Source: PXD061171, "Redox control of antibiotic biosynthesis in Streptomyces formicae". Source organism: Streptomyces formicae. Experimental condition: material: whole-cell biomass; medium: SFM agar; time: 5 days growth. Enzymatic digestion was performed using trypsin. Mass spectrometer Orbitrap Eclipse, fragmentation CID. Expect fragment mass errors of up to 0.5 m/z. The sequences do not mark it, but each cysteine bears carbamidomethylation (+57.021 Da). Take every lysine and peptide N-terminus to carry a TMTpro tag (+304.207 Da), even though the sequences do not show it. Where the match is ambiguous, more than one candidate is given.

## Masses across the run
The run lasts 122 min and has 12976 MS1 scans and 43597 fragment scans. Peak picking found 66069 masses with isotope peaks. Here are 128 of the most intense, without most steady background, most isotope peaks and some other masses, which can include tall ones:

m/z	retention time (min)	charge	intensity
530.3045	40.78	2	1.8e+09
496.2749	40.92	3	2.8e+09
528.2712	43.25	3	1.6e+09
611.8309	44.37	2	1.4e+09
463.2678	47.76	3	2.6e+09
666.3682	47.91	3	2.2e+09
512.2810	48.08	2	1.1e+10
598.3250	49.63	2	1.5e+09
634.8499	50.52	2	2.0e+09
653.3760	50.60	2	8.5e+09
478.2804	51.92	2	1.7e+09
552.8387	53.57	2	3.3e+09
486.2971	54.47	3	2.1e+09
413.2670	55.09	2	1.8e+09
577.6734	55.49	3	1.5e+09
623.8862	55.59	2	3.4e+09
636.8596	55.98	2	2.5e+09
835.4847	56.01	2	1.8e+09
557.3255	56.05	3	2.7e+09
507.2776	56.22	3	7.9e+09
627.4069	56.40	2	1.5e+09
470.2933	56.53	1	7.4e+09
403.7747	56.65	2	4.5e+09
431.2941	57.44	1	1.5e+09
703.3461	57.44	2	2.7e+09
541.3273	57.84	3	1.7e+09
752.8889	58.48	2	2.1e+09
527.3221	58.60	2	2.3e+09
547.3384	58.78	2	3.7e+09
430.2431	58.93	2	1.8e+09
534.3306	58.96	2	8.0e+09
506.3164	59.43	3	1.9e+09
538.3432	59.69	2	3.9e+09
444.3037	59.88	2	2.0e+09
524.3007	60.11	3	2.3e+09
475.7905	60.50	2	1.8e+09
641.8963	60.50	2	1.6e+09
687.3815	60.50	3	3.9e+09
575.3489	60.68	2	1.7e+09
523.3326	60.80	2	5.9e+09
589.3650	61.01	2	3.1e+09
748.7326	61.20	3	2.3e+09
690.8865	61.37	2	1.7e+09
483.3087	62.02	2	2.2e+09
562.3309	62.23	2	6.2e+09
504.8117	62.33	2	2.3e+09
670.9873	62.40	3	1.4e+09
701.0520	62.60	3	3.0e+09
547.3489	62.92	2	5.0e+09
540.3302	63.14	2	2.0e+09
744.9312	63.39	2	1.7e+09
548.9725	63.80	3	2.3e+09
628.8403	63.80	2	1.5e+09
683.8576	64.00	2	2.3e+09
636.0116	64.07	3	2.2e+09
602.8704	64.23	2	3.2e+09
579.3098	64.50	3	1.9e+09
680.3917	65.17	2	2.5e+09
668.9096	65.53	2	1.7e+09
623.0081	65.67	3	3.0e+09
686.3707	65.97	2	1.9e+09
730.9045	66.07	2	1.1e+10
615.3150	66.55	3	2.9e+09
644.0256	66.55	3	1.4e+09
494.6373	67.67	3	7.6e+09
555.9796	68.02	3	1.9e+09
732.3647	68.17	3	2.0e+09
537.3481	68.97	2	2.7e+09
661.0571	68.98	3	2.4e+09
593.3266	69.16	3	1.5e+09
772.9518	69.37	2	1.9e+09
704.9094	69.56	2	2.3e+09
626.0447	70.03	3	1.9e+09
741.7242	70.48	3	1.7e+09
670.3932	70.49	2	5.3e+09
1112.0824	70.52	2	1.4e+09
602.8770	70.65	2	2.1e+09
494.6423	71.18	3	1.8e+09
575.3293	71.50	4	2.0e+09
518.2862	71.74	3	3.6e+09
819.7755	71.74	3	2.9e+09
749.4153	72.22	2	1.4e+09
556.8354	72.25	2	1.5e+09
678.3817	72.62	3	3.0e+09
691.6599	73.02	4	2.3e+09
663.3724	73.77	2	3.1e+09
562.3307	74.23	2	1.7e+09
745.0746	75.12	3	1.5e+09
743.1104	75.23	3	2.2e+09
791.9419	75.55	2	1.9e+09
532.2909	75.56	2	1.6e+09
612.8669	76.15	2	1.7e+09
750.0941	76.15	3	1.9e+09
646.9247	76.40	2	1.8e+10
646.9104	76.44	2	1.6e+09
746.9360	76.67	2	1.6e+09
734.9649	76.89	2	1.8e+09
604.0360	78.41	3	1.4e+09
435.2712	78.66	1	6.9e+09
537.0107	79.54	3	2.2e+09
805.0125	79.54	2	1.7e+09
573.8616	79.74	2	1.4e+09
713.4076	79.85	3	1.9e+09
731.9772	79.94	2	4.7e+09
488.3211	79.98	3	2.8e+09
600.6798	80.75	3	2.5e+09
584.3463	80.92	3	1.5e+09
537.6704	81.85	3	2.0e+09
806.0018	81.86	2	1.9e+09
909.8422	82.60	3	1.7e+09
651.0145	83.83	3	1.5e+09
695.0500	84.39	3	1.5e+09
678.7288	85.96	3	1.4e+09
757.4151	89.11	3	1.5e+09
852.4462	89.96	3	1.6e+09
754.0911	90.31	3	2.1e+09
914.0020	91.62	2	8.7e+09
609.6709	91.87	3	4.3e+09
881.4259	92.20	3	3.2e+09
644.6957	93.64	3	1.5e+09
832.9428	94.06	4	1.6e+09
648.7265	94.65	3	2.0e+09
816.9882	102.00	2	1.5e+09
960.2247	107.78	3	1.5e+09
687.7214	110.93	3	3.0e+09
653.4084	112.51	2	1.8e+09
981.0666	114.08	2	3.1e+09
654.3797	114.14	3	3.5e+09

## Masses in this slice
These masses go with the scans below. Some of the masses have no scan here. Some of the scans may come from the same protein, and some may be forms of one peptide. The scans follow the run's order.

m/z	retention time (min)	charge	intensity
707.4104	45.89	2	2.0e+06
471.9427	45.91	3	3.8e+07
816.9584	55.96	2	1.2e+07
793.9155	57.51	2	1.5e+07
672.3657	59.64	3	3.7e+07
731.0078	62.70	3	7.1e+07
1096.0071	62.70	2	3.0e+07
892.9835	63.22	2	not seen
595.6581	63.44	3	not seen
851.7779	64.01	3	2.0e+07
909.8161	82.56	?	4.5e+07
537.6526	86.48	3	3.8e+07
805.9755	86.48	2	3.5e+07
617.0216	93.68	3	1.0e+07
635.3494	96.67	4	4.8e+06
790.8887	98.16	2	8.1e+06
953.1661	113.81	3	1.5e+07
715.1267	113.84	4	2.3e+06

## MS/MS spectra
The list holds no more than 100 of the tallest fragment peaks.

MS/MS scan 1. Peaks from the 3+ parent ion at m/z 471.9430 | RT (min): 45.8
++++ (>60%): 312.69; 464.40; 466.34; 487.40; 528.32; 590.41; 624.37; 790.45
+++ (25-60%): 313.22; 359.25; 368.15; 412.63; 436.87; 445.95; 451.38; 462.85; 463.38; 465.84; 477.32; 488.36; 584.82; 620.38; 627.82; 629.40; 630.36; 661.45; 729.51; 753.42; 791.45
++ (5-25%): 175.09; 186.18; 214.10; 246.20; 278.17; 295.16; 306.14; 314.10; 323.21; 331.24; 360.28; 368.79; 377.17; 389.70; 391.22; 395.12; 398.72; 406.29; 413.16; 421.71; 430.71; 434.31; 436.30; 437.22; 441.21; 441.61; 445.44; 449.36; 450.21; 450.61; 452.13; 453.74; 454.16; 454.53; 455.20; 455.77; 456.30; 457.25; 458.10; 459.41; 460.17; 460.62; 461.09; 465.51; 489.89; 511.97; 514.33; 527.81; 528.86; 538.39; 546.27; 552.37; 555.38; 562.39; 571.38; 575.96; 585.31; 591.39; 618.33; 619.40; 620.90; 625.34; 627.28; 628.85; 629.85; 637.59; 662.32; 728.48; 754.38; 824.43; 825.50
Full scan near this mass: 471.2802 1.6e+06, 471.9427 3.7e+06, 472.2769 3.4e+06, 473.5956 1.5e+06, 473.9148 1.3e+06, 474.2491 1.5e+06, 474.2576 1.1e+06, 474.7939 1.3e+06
Fragment annotation: 175.09: y1, 246.20: y2, 359.25: y3, 487.40: y4, 624.37: y5, 312.69: y5++, 753.42: y6, 377.17: y6++, 824.43: y7, 412.63: y7++, 406.29: b1, 477.32: b2, 590.41: b3, 661.45: b4, 790.45: b5, 464.40: b6++, 528.32: b7++, 584.82: b8++, 620.38: b9++, 575.96: b8-H2O++, 449.36: a2, 562.39: a3, 466.34: prec-H2O+++, 360.28: y3 M+1, 488.36: y4 M+1, 591.39: b3 M+1, 625.34: y5 M+1, 662.32: b4 M+1, 754.38: y6 M+1, 791.45: b5 M+1, 825.50: y7 M+1
Best candidate: TAIAEHQLAR [very strong, 99%]

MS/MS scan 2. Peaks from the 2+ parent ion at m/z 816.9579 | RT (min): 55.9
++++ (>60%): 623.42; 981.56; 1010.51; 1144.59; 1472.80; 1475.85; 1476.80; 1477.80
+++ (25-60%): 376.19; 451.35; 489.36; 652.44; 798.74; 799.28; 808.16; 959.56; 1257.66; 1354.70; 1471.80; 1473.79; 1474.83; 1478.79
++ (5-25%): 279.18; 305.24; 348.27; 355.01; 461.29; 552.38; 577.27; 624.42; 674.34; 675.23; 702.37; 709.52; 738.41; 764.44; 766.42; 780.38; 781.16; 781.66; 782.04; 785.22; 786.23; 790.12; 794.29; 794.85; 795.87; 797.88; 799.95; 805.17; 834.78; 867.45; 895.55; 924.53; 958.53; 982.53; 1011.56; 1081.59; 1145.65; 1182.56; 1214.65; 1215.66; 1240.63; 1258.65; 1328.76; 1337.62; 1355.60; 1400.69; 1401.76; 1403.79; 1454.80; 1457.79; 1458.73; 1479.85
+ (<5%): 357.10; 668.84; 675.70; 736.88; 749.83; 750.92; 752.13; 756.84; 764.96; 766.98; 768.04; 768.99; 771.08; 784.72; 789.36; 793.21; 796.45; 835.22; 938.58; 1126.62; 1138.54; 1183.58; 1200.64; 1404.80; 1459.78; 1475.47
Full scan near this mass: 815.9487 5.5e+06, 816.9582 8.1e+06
Fragment annotation: 451.35: y1, 552.38: y2, 623.42: y3, 738.41: y4, 867.45: y5, 924.53: y6, 981.56: y7, 1144.59: y8, 1257.66: y9, 376.19: b1, 489.36: b2, 652.44: b3, 709.52: b4, 766.42: b5, 895.55: b6, 1010.51: b7, 1081.59: b8, 1182.56: b9, 1126.62: y8-H2O, 1240.63: y9-NH3, 348.27: a1, 461.29: a2, 808.16: prec-H2O++, 1011.56: b7 M+1, 1145.65: y8 M+1, 1183.58: b9 M+1, 1258.65: y9 M+1
Best candidate: AIYGGEDATK [very strong, 99%]

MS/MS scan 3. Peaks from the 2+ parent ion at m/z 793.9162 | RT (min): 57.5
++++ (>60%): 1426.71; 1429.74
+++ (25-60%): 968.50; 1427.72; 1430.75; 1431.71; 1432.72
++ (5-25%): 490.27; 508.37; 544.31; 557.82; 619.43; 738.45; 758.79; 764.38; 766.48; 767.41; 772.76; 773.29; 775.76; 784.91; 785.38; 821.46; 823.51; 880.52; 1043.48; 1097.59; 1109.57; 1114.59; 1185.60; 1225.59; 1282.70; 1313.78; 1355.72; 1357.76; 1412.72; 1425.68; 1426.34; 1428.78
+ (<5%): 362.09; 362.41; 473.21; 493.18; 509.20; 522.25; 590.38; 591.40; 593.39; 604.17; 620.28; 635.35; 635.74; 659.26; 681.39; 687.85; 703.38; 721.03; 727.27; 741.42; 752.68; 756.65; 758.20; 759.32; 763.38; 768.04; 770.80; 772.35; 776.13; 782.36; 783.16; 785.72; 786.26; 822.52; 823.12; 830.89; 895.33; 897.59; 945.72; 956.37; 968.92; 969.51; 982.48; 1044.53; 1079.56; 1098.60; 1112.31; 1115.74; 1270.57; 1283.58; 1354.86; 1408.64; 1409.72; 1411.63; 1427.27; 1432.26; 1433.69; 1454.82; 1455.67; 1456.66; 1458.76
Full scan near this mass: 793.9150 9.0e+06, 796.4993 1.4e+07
Fragment annotation: 544.31: y5, 764.38: y7, 821.46: y8, 968.50: y9, 1097.59: y10, 1225.59: y11, 362.41: b1, 490.27: b2, 619.43: b3, 766.48: b4, 823.51: b5, 880.52: b6, 1043.48: b7, 1114.59: b8, 1185.60: b9, 1313.78: b10, 1412.72: b11, 1079.56: y10-H2O, 738.45: a4, 784.91: prec-H2O++, 620.28: b3 M+1, 767.41: b4 M+1, 822.52: y8 M+1, 1044.53: b7 M+1, 1098.60: y10 M+1, 1115.74: b8 M+1
Best candidate: GQEFGGYAAQVR [very strong, 99%]

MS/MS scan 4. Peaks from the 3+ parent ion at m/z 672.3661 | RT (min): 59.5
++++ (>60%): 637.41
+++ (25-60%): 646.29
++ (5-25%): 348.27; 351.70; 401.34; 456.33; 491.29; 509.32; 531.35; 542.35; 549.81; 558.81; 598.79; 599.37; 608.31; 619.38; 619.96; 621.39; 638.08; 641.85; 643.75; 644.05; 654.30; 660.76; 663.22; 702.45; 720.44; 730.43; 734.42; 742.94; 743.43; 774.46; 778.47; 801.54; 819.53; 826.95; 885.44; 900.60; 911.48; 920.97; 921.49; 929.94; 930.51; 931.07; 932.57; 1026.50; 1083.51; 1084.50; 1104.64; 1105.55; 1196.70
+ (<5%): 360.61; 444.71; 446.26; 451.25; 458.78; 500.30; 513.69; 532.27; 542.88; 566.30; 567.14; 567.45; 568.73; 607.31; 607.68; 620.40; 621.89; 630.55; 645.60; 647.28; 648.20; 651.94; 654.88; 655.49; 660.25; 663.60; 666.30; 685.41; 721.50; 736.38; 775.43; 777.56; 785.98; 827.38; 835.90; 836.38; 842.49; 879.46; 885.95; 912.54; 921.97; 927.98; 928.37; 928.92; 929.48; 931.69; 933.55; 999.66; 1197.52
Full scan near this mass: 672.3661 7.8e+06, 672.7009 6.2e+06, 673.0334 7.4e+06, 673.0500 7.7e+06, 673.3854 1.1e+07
Fragment annotation: 531.35: y5, 646.29: y6, 774.46: y7, 911.48: y8, 456.33: y8++, 1026.50: y9, 1083.51: y10, 1196.70: y11, 598.79: y11++, 491.29: b2, 619.38: b3, 720.44: b4, 819.53: b5, 932.57: b6, 1104.64: b8, 621.39: b9++, 685.41: b10++, 742.94: b11++, 920.97: b15++, 702.45: b4-H2O, 801.54: b5-H2O, 542.35: y10++ or y15+++, 532.27: y5 M+1, 647.28: y6 M+1, 721.50: b4 M+1, 775.43: y7 M+1, 912.54: y8 M+1, 933.55: b6 M+1, 1084.50: y10 M+1, 1105.55: b8 M+1, 1197.52: y11 M+1
Best candidate: SVQTVLGDHQDSVVAR [very strong, 99%]

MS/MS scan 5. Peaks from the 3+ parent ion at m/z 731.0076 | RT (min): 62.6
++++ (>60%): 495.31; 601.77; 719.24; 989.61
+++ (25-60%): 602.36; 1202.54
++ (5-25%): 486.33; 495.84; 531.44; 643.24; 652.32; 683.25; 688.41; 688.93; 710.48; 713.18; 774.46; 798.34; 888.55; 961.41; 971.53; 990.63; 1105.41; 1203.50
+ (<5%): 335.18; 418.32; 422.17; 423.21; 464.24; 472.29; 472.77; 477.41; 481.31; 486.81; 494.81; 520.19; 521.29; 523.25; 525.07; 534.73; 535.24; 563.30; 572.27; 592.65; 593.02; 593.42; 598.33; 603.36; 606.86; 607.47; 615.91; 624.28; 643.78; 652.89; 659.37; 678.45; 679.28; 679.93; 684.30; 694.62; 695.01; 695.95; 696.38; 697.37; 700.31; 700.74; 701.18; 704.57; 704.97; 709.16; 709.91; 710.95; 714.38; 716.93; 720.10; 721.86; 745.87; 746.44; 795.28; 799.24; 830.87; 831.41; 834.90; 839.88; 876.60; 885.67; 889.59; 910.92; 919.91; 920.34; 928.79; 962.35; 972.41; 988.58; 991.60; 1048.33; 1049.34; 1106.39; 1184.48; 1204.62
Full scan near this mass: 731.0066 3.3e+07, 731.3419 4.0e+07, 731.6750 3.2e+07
Fragment annotation: 335.18: y2, 422.17: y3, 523.25: y4, 683.25: y5, 798.34: y6, 961.41: y7, 1048.33: y8, 1105.41: y9, 1202.54: y10, 601.77: y10++, 652.32: y11++, 418.32: b1, 531.44: b2, 774.46: b5, 888.55: b6, 989.61: b7, 495.31: b7++, 615.91: b10++, 697.37: b11++, 643.24: y11-H2O++, 688.41: b11-H2O++, 423.21: y3 M+1, 684.30: y5 M+1, 799.24: y6 M+1, 889.59: b6 M+1, 962.35: y7 M+1, 990.63: b7 M+1, 1049.34: y8 M+1, 1106.39: y9 M+1, 1203.50: y10 M+1
Best candidate: LLAGDNTPGSYDCTSCR [very strong, 99%]

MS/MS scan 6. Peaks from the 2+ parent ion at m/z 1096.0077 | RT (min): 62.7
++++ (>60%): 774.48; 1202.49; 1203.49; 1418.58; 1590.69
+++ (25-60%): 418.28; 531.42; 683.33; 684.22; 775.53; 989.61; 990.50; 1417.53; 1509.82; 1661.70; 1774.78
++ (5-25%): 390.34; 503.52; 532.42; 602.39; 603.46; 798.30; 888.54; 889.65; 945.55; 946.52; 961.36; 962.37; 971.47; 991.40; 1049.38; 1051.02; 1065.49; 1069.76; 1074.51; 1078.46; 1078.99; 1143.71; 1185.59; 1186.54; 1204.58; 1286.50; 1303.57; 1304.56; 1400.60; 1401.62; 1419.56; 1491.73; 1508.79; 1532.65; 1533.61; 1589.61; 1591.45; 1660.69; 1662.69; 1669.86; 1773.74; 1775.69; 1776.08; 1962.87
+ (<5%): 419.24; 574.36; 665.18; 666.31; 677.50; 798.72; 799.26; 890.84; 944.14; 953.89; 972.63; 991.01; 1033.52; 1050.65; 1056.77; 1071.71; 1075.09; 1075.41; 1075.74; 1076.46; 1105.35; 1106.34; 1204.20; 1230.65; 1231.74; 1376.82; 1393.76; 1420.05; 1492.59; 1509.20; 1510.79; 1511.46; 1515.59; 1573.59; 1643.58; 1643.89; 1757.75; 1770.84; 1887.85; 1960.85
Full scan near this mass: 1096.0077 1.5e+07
Same neutral mass as scan 5, at another charge and at about the same time. The peaks in common include that scan's b5, b6, b7, y5, y6, y7, y9 and y10.
Fragment annotation: 683.33: y5, 798.30: y6, 961.36: y7, 1105.35: y9, 1202.49: y10, 1303.57: y11, 1417.53: y12, 1532.65: y13, 1589.61: y14, 1660.69: y15, 1773.74: y16, 418.28: b1, 531.42: b2, 602.39: b3, 774.48: b5, 888.54: b6, 989.61: b7, 1143.71: b9, 1230.65: b10, 1393.76: b11, 1508.79: b12, 665.18: y5-H2O, 1286.50: y11-NH3, 1400.60: y12-NH3, 1515.59: y13-NH3, 1643.58: y15-NH3, 971.47: b7-H2O, 1376.82: b11-NH3, 1491.73: b12-NH3, 390.34: a1, 503.52: a2, 574.36: a3, 419.24: b1 M+1, 532.42: b2 M+1, 684.22: y5 M+1, 775.53: b5 M+1, 889.65: b6 M+1, 1231.74: b10 M+1, 1492.59: b12-NH3 M+1
Best candidate: LLAGDNTPGSYDCTSCR [very strong, 99%]

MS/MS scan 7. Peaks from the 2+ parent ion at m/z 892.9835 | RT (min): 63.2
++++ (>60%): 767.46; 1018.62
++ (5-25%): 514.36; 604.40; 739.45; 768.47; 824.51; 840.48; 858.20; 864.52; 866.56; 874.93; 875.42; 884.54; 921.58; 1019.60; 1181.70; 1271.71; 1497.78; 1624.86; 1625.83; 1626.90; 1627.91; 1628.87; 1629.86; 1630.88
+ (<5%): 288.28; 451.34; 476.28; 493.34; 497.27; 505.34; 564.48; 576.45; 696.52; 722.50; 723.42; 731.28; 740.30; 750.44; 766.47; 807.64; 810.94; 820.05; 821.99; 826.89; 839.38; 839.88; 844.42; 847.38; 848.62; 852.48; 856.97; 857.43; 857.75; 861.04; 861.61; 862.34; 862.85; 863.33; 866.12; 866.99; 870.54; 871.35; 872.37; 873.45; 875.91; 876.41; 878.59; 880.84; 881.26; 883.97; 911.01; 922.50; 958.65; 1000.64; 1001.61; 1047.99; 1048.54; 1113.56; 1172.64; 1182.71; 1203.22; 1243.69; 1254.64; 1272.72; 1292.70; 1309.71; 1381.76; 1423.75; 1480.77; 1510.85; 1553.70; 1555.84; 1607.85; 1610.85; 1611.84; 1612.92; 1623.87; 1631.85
Fragment annotation: 288.28: y2, 514.36: y4, 824.51: y8, 921.58: y9, 1018.62: y10, 1181.70: y11, 1309.71: y12, 1423.75: y13, 476.28: b2, 604.40: b3, 864.52: b5, 1172.64: b9, 1271.71: b10, 1497.78: b12, 1610.85: b13, 497.27: y4-NH3, 1480.77: b12-NH3, 576.45: a3, 739.45: a4, 1243.69: a10, 767.46: y7 or b4, 922.50: y9 M+1, 1019.60: y10 M+1, 1182.71: y11 M+1, 1272.72: b10 M+1, 1611.84: b13 M+1
Best candidate: GNQYPPGPGVPELR [very strong, 99%]

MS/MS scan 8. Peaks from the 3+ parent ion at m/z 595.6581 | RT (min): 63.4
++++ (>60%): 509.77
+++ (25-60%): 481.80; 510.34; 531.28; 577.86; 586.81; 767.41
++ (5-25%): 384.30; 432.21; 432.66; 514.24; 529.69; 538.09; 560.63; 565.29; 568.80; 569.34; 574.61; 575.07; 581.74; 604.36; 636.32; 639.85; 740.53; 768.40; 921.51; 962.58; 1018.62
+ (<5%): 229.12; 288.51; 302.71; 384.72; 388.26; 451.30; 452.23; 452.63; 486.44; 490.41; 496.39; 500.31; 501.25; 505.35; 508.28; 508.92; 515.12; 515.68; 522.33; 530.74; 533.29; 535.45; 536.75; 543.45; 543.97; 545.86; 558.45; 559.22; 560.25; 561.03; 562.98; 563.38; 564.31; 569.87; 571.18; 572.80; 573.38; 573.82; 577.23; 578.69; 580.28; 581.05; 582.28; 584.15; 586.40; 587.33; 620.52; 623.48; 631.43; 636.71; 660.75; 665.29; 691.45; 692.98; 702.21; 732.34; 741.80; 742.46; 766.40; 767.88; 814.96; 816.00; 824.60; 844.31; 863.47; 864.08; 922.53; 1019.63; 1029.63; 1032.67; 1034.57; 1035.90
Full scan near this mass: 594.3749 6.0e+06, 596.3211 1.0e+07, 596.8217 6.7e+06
Same neutral mass as scan 7, at another charge and at about the same time. Recurring here: scan 7's b3, y4 and y9.
Fragment annotation: 514.24: y4, 384.30: y7++, 921.51: y9, 604.36: b3, 586.81: b9++, 577.86: b9-H2O++, 509.77: y10++ or b7++, 767.41: y7 or b4, 1018.62: y10 or b7, 515.12: y4 M+1, 922.53: y9 M+1
Best candidate: GNQYPPGPGVPELR [very strong, 99%]

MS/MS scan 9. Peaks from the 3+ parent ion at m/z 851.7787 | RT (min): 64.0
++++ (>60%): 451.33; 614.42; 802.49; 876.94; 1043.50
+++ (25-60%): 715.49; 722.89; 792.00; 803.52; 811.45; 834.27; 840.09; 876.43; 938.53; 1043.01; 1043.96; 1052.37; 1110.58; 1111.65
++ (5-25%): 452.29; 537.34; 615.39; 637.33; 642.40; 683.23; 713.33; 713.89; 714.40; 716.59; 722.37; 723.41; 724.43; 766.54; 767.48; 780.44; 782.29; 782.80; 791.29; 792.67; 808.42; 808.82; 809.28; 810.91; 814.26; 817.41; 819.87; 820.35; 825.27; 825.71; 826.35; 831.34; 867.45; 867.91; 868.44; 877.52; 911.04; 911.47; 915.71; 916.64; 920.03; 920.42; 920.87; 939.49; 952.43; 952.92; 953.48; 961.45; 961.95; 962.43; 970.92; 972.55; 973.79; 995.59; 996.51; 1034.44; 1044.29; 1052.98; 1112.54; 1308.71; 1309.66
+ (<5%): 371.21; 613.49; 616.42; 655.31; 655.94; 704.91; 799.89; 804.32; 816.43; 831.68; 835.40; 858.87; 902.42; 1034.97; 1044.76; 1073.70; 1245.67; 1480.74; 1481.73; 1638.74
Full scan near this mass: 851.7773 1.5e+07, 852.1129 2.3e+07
Fragment annotation: 451.33: y1, 614.42: y2, 715.49: y3, 802.49: y4, 972.55: y6, 1073.70: y7, 537.34: y7++, 1245.67: y9, 722.89: y11++, 808.42: y13++, 637.33: b4, 724.43: b5, 938.53: b7, 995.59: b8, 1110.58: b9, 1308.71: b11, 1480.74: b13, 791.29: b14++, 1638.74: b15, 820.35: b15++, 876.43: b16++, 920.03: b17++, 1052.37: b19++, 810.91: b15-H2O++, 867.45: b16-H2O++, 911.04: b17-H2O++, 961.45: b18-H2O++, 1043.01: b19-H2O++, 452.29: y1 M+1, 615.39: y2 M+1, 716.59: y3 M+1, 803.52: y4 M+1, 939.49: b7 M+1, 996.51: b8 M+1, 1111.65: b9 M+1, 1481.73: b13 M+1
Best candidate: TSGSSTLGDPTGDTGISTYK [very strong, 99%]

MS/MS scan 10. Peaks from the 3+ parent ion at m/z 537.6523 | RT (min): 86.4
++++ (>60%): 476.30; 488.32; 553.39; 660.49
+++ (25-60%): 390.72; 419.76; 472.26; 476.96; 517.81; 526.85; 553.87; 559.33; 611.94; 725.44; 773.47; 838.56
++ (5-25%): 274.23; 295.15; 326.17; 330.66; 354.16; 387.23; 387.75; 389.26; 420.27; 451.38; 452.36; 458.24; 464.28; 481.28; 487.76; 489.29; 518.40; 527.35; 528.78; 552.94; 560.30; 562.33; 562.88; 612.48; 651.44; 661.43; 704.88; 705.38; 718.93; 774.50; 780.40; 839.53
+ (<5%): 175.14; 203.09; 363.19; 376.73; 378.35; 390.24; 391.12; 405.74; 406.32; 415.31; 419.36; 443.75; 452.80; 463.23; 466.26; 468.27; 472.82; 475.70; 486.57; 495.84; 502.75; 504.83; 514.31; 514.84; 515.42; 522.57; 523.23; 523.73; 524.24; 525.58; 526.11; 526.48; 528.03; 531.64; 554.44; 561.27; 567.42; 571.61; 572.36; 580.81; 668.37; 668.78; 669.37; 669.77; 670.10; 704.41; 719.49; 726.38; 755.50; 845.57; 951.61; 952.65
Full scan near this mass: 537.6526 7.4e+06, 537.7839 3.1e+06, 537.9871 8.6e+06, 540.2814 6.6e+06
Fragment annotation: 175.14: y1, 274.23: y2, 389.26: y3, 488.32: y4, 559.33: y5, 660.49: y6, 773.47: y7, 387.23: y7++, 472.26: y9++, 468.27: b1, 567.42: b2, 668.37: b3, 725.44: b4, 838.56: b5, 419.76: b5++, 951.61: b6, 476.30: b6++, 526.85: b7++, 562.33: b8++, 611.94: b9++, 517.81: b7-H2O++, 553.39: b8-H2O++, 390.24: y3 M+1, 489.29: y4 M+1, 560.30: y5 M+1, 661.43: y6 M+1, 726.38: b4 M+1, 774.50: y7 M+1, 839.53: b5 M+1, 952.65: b6 M+1
Best candidate: YVTGIITAVDVR [very strong, 99%]

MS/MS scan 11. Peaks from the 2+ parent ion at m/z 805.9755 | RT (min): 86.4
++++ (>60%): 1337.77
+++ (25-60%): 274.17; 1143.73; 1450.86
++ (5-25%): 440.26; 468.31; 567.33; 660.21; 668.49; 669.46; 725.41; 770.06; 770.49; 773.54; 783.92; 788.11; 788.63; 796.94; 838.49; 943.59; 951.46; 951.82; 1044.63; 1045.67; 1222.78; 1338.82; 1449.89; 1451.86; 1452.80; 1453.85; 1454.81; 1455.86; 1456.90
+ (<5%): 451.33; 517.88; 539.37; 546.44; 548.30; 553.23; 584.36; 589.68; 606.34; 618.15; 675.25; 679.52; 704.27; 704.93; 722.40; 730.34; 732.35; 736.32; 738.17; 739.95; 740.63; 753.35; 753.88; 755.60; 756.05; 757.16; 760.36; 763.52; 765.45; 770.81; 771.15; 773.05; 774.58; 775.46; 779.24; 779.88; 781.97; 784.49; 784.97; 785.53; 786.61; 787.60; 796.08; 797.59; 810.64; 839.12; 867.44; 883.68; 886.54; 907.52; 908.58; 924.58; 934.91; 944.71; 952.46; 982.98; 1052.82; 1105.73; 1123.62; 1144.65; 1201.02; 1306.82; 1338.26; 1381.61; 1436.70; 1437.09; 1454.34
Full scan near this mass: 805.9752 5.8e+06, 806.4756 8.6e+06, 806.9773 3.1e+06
Same neutral mass as scan 10, at another charge and at about the same time. Shared peaks include that scan's b1, b2, b3, b4, b5, b6, y2 and y7.
Fragment annotation: 274.17: y2, 773.54: y7, 886.54: y8, 943.59: y9, 1044.63: y10, 1143.73: y11, 468.31: b1, 567.33: b2, 668.49: b3, 725.41: b4, 838.49: b5, 951.46: b6, 1123.62: b8, 1222.78: b9, 1337.77: b10, 1105.73: b8-H2O, 440.26: a1, 539.37: a2, 796.94: prec-H2O++, 774.58: y7 M+1, 944.71: y9 M+1, 1045.67: y10 M+1, 1144.65: y11 M+1
Best candidate: YVTGIITAVDVR [very strong, 99%]

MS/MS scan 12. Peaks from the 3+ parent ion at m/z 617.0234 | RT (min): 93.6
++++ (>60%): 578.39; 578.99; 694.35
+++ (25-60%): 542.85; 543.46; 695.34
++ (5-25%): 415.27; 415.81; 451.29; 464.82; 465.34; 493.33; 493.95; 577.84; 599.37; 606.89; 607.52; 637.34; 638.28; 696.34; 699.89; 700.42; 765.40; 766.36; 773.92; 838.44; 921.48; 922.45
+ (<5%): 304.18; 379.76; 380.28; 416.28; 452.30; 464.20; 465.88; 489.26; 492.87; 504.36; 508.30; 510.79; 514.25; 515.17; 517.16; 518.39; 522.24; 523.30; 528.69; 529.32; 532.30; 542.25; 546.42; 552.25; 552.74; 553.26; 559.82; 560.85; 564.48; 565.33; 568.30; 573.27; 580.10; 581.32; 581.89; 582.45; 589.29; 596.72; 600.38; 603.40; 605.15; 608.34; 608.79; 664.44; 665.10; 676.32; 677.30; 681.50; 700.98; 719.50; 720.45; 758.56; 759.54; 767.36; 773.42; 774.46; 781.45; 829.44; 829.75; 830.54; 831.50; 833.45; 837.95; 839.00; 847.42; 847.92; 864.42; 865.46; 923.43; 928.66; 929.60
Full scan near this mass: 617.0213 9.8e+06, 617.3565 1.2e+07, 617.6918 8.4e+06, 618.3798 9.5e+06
Fragment annotation: 304.18: y2, 451.29: y3, 522.24: y4, 637.34: y5, 694.35: y6, 765.40: y7, 864.42: y8, 921.48: y9, 546.42: y11++, 581.89: y12++, 415.27: b6++, 928.66: b7, 464.82: b7++, 493.33: b8++, 542.85: b9++, 578.39: b10++, 606.89: b11++, 700.42: b13++, 676.32: y6-H2O, 677.30: y6-H2O M+1, 766.36: y7 M+1, 865.46: y8 M+1, 929.60: b7 M+1
Best candidate: LLVGAAVGVAGDAFER [strong, 90%]

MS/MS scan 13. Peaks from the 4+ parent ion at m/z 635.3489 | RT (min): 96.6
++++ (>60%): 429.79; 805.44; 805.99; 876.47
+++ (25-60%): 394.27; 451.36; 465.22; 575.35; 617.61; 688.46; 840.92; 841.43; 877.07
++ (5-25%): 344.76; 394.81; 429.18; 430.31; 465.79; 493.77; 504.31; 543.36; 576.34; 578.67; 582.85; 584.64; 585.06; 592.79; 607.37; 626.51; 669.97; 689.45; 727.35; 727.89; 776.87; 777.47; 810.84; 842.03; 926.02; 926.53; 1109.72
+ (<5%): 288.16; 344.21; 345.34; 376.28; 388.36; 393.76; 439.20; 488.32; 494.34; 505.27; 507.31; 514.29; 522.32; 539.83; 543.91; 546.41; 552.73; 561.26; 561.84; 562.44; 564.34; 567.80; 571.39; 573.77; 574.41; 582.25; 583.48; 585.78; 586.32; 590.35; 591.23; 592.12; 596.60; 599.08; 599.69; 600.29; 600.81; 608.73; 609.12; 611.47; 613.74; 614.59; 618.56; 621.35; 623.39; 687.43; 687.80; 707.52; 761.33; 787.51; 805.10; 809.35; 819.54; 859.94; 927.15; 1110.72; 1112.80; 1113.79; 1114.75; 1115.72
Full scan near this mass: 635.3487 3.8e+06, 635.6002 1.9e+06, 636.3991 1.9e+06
Fragment annotation: 727.35: y13++, 776.87: y14++, 805.44: y15++, 840.92: y16++, 876.47: y17++, 926.02: y18++, 376.28: b1, 504.31: b2, 575.35: b3, 688.46: b4, 344.76: b4++, 787.51: b5, 493.77: b8++, 505.27: b2 M+1, 689.45: b4 M+1
Best candidate: AQALVAAGVDFIVVDTAHGHSR [very strong, 99%]

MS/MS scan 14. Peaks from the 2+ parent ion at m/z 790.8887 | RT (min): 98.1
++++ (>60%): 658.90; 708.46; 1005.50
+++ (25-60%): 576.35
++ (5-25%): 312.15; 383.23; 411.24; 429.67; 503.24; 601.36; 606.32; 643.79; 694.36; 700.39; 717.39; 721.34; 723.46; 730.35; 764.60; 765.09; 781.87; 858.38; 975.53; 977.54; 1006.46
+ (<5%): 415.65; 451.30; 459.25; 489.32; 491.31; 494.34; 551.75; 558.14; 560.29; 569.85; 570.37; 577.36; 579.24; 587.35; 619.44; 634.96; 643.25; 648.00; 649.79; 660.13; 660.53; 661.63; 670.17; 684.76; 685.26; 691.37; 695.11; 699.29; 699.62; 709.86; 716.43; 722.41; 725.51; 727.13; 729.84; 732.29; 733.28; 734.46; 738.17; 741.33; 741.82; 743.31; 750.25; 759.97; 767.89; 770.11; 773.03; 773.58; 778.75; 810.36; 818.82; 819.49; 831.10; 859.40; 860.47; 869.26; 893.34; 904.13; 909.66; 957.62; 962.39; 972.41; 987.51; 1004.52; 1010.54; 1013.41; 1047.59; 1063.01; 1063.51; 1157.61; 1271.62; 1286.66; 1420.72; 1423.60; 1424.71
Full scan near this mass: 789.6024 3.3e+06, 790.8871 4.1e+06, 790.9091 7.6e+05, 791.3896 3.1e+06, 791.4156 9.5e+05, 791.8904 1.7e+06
Fragment annotation: 576.35: y5, 723.46: y6, 860.47: y7, 975.53: y8, 606.32: b2, 721.34: b3, 858.38: b4, 1005.50: b5, 503.24: b5++, 551.75: b6++, 601.36: b7++, 658.90: b8++, 708.46: b9++, 977.54: a5, 781.87: prec-H2O++, 577.36: y5 M+1, 722.41: b3 M+1, 859.40: b4 M+1, 1006.46: b5 M+1
Best candidate: WDDHFPVDVF [very strong, 99%]

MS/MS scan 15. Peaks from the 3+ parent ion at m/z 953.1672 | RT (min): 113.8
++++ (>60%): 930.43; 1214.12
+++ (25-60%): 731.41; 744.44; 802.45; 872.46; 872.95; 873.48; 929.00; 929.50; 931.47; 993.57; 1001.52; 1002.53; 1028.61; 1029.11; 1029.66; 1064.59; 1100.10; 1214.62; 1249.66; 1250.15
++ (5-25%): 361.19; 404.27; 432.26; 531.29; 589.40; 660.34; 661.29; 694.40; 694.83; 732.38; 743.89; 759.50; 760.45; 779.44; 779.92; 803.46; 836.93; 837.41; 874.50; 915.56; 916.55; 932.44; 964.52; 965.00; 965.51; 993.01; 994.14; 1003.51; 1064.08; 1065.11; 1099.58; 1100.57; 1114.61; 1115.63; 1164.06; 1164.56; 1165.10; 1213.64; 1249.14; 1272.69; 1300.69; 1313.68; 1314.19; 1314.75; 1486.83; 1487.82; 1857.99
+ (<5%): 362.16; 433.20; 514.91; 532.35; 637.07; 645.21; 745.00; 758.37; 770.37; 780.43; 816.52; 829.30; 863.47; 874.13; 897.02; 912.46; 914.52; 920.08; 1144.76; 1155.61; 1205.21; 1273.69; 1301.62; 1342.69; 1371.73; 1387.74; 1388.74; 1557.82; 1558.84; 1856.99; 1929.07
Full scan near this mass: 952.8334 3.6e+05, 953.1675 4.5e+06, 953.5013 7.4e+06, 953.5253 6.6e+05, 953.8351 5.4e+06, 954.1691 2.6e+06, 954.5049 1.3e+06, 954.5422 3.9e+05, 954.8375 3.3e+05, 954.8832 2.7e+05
Fragment annotation: 361.19: y3, 432.26: y4, 531.29: y5, 660.34: y6, 731.41: y7, 802.45: y8, 873.48: y9, 930.43: y10, 1001.52: y11, 1114.61: y12, 1300.69: y14, 1371.73: y15, 404.27: b1, 589.40: b3, 759.50: b5, 816.52: b6, 1272.69: b10, 1387.74: b11, 1486.83: b12, 743.89: b12++, 1557.82: b13, 779.92: b13++, 837.41: b14++, 872.95: b15++, 1856.99: b16, 929.00: b16++, 965.00: b17++, 993.01: b18++, 1064.08: b20++, 1099.58: b21++, 1164.56: b22++, 1214.12: b23++, 1249.66: b24++, 1313.68: b25++, 912.46: y10-H2O, 863.47: b15-H2O++, 920.08: b16-H2O++, 915.56: b7 or y19++, 1028.61: b8 or b19++, 362.16: y3 M+1, 433.20: y4 M+1, 532.35: y5 M+1, 661.29: y6 M+1, 732.38: y7 M+1, 760.45: b5 M+1, 803.46: y8 M+1, 931.47: y10 M+1, 1002.53: y11 M+1, 1115.63: y12 M+1, 1273.69: b10 M+1, 1301.62: y14 M+1, 1388.74: b11 M+1
Best candidate: VNAGLGVLDEDVADAIAGAAAEVAEGR [very strong, 99%]

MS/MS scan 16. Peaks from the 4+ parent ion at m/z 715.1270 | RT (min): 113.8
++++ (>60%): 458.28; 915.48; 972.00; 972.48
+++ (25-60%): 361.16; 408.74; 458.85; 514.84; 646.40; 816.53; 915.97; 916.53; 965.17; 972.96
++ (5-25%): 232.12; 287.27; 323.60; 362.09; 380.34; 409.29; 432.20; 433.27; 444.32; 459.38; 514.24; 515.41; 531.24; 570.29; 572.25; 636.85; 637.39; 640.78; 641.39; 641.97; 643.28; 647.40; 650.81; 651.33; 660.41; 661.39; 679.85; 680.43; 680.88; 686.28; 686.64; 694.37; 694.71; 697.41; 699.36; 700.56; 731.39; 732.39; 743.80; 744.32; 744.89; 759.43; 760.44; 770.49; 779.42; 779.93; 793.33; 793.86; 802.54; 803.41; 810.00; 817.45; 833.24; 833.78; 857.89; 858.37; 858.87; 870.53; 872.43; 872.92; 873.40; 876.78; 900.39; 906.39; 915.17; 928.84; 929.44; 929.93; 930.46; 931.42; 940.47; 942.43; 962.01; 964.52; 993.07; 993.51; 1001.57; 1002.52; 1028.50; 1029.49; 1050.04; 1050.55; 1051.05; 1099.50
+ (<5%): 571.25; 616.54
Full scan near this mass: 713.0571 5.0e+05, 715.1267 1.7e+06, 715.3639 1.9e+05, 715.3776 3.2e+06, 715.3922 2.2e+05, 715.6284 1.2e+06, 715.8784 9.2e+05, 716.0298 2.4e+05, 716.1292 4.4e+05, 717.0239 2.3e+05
Same neutral mass as scan 15, in a different charge state and at about the same time. Shared peaks include scan 15's y4, y5, y6, y7, y8, y9, y10 and y11.
Fragment annotation: 232.12: y2, 361.16: y3, 432.20: y4, 531.24: y5, 660.41: y6, 731.39: y7, 802.54: y8, 873.40: y9, 930.46: y10, 1001.57: y11, 650.81: y14++, 686.28: y15++, 793.33: y17++, 858.37: y18++, 972.00: y20++, 1050.04: y22++, 646.40: b4, 759.43: b5, 816.53: b6, 408.74: b6++, 458.28: b7++, 514.84: b8++, 779.42: b13++, 872.92: b15++, 964.52: b17++, 993.07: b18++, 1099.50: b21++, 514.24: y5-NH3, 643.28: y6-NH3, 915.48: y19++ or b7, 1028.50: b19++ or b8, 362.09: y3 M+1, 433.27: y4 M+1, 647.40: b4 M+1, 661.39: y6 M+1, 732.39: y7 M+1, 760.44: b5 M+1, 803.41: y8 M+1, 817.45: b6 M+1, 931.42: y10 M+1, 1002.52: y11 M+1
Best candidate: VNAGLGVLDEDVADAIAGAAAEVAEGR [very strong, 99%]

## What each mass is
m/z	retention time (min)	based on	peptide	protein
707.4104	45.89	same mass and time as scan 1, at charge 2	TAIAEHQLAR	Probable N-succinyldiaminopimelate aminotransferase DapC (A0A291QCT9)
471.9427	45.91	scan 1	TAIAEHQLAR	Probable N-succinyldiaminopimelate aminotransferase DapC (A0A291QCT9)
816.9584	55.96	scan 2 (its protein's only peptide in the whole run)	AIYGGEDATK	Multimodular transpeptidase-transglycosylase (A0A291QB82) (rests on one peptide)
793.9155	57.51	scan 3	GQEFGGYAAQVR	fumC
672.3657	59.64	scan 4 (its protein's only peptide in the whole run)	SVQTVLGDHQDSVVAR	Adenylate cyclase (A0A291Q860) (rests on one peptide)
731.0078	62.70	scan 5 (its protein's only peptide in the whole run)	LLAGDNTPGSYDCTSCR	Uncharacterized protein (A0A291Q4L1) (rests on one peptide)
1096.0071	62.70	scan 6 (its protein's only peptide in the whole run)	LLAGDNTPGSYDCTSCR	Uncharacterized protein (A0A291Q4L1) (rests on one peptide)
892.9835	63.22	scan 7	GNQYPPGPGVPELR	Probable N-succinyldiaminopimelate aminotransferase DapC (A0A291QCT9)
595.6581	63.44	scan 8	GNQYPPGPGVPELR	Probable N-succinyldiaminopimelate aminotransferase DapC (A0A291QCT9)
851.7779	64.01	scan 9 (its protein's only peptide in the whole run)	TSGSSTLGDPTGDTGISTYK	Putative amino acid permease (A0A291Q4Y2) (rests on one peptide)
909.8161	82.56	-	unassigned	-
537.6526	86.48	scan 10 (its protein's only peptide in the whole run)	YVTGIITAVDVR	Rifampin monooxygenase (A0A291Q0U3) (rests on one peptide)
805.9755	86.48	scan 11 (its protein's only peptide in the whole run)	YVTGIITAVDVR	Rifampin monooxygenase (A0A291Q0U3) (rests on one peptide)
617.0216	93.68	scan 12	LLVGAAVGVAGDAFER	guaB
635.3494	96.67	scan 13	AQALVAAGVDFIVVDTAHGHSR	guaB
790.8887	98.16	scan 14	WDDHFPVDVF	fumC
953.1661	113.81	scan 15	VNAGLGVLDEDVADAIAGAAAEVAEGR	fumC
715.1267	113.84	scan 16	VNAGLGVLDEDVADAIAGAAAEVAEGR	fumC

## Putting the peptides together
- Scans 1, 7 and 8: 2 peptides of Probable N-succinyldiaminopimelate aminotransferase DapC (KY5_4247c, A0A291QCT9). These scans cover residues 65-88 of its 396 residues.
- Scans 3, 14, 15 and 16: 3 peptides of Fumarate hydratase class II (fumC, A0A291QF94). These scans cover residues 67-103 and 201-212 of its 470 residues.
- Scans 12 and 13: 2 peptides of Inosine-5'-monophosphate dehydrogenase (guaB, A0A291QED6). These scans cover residues 225-262 of its 502 residues.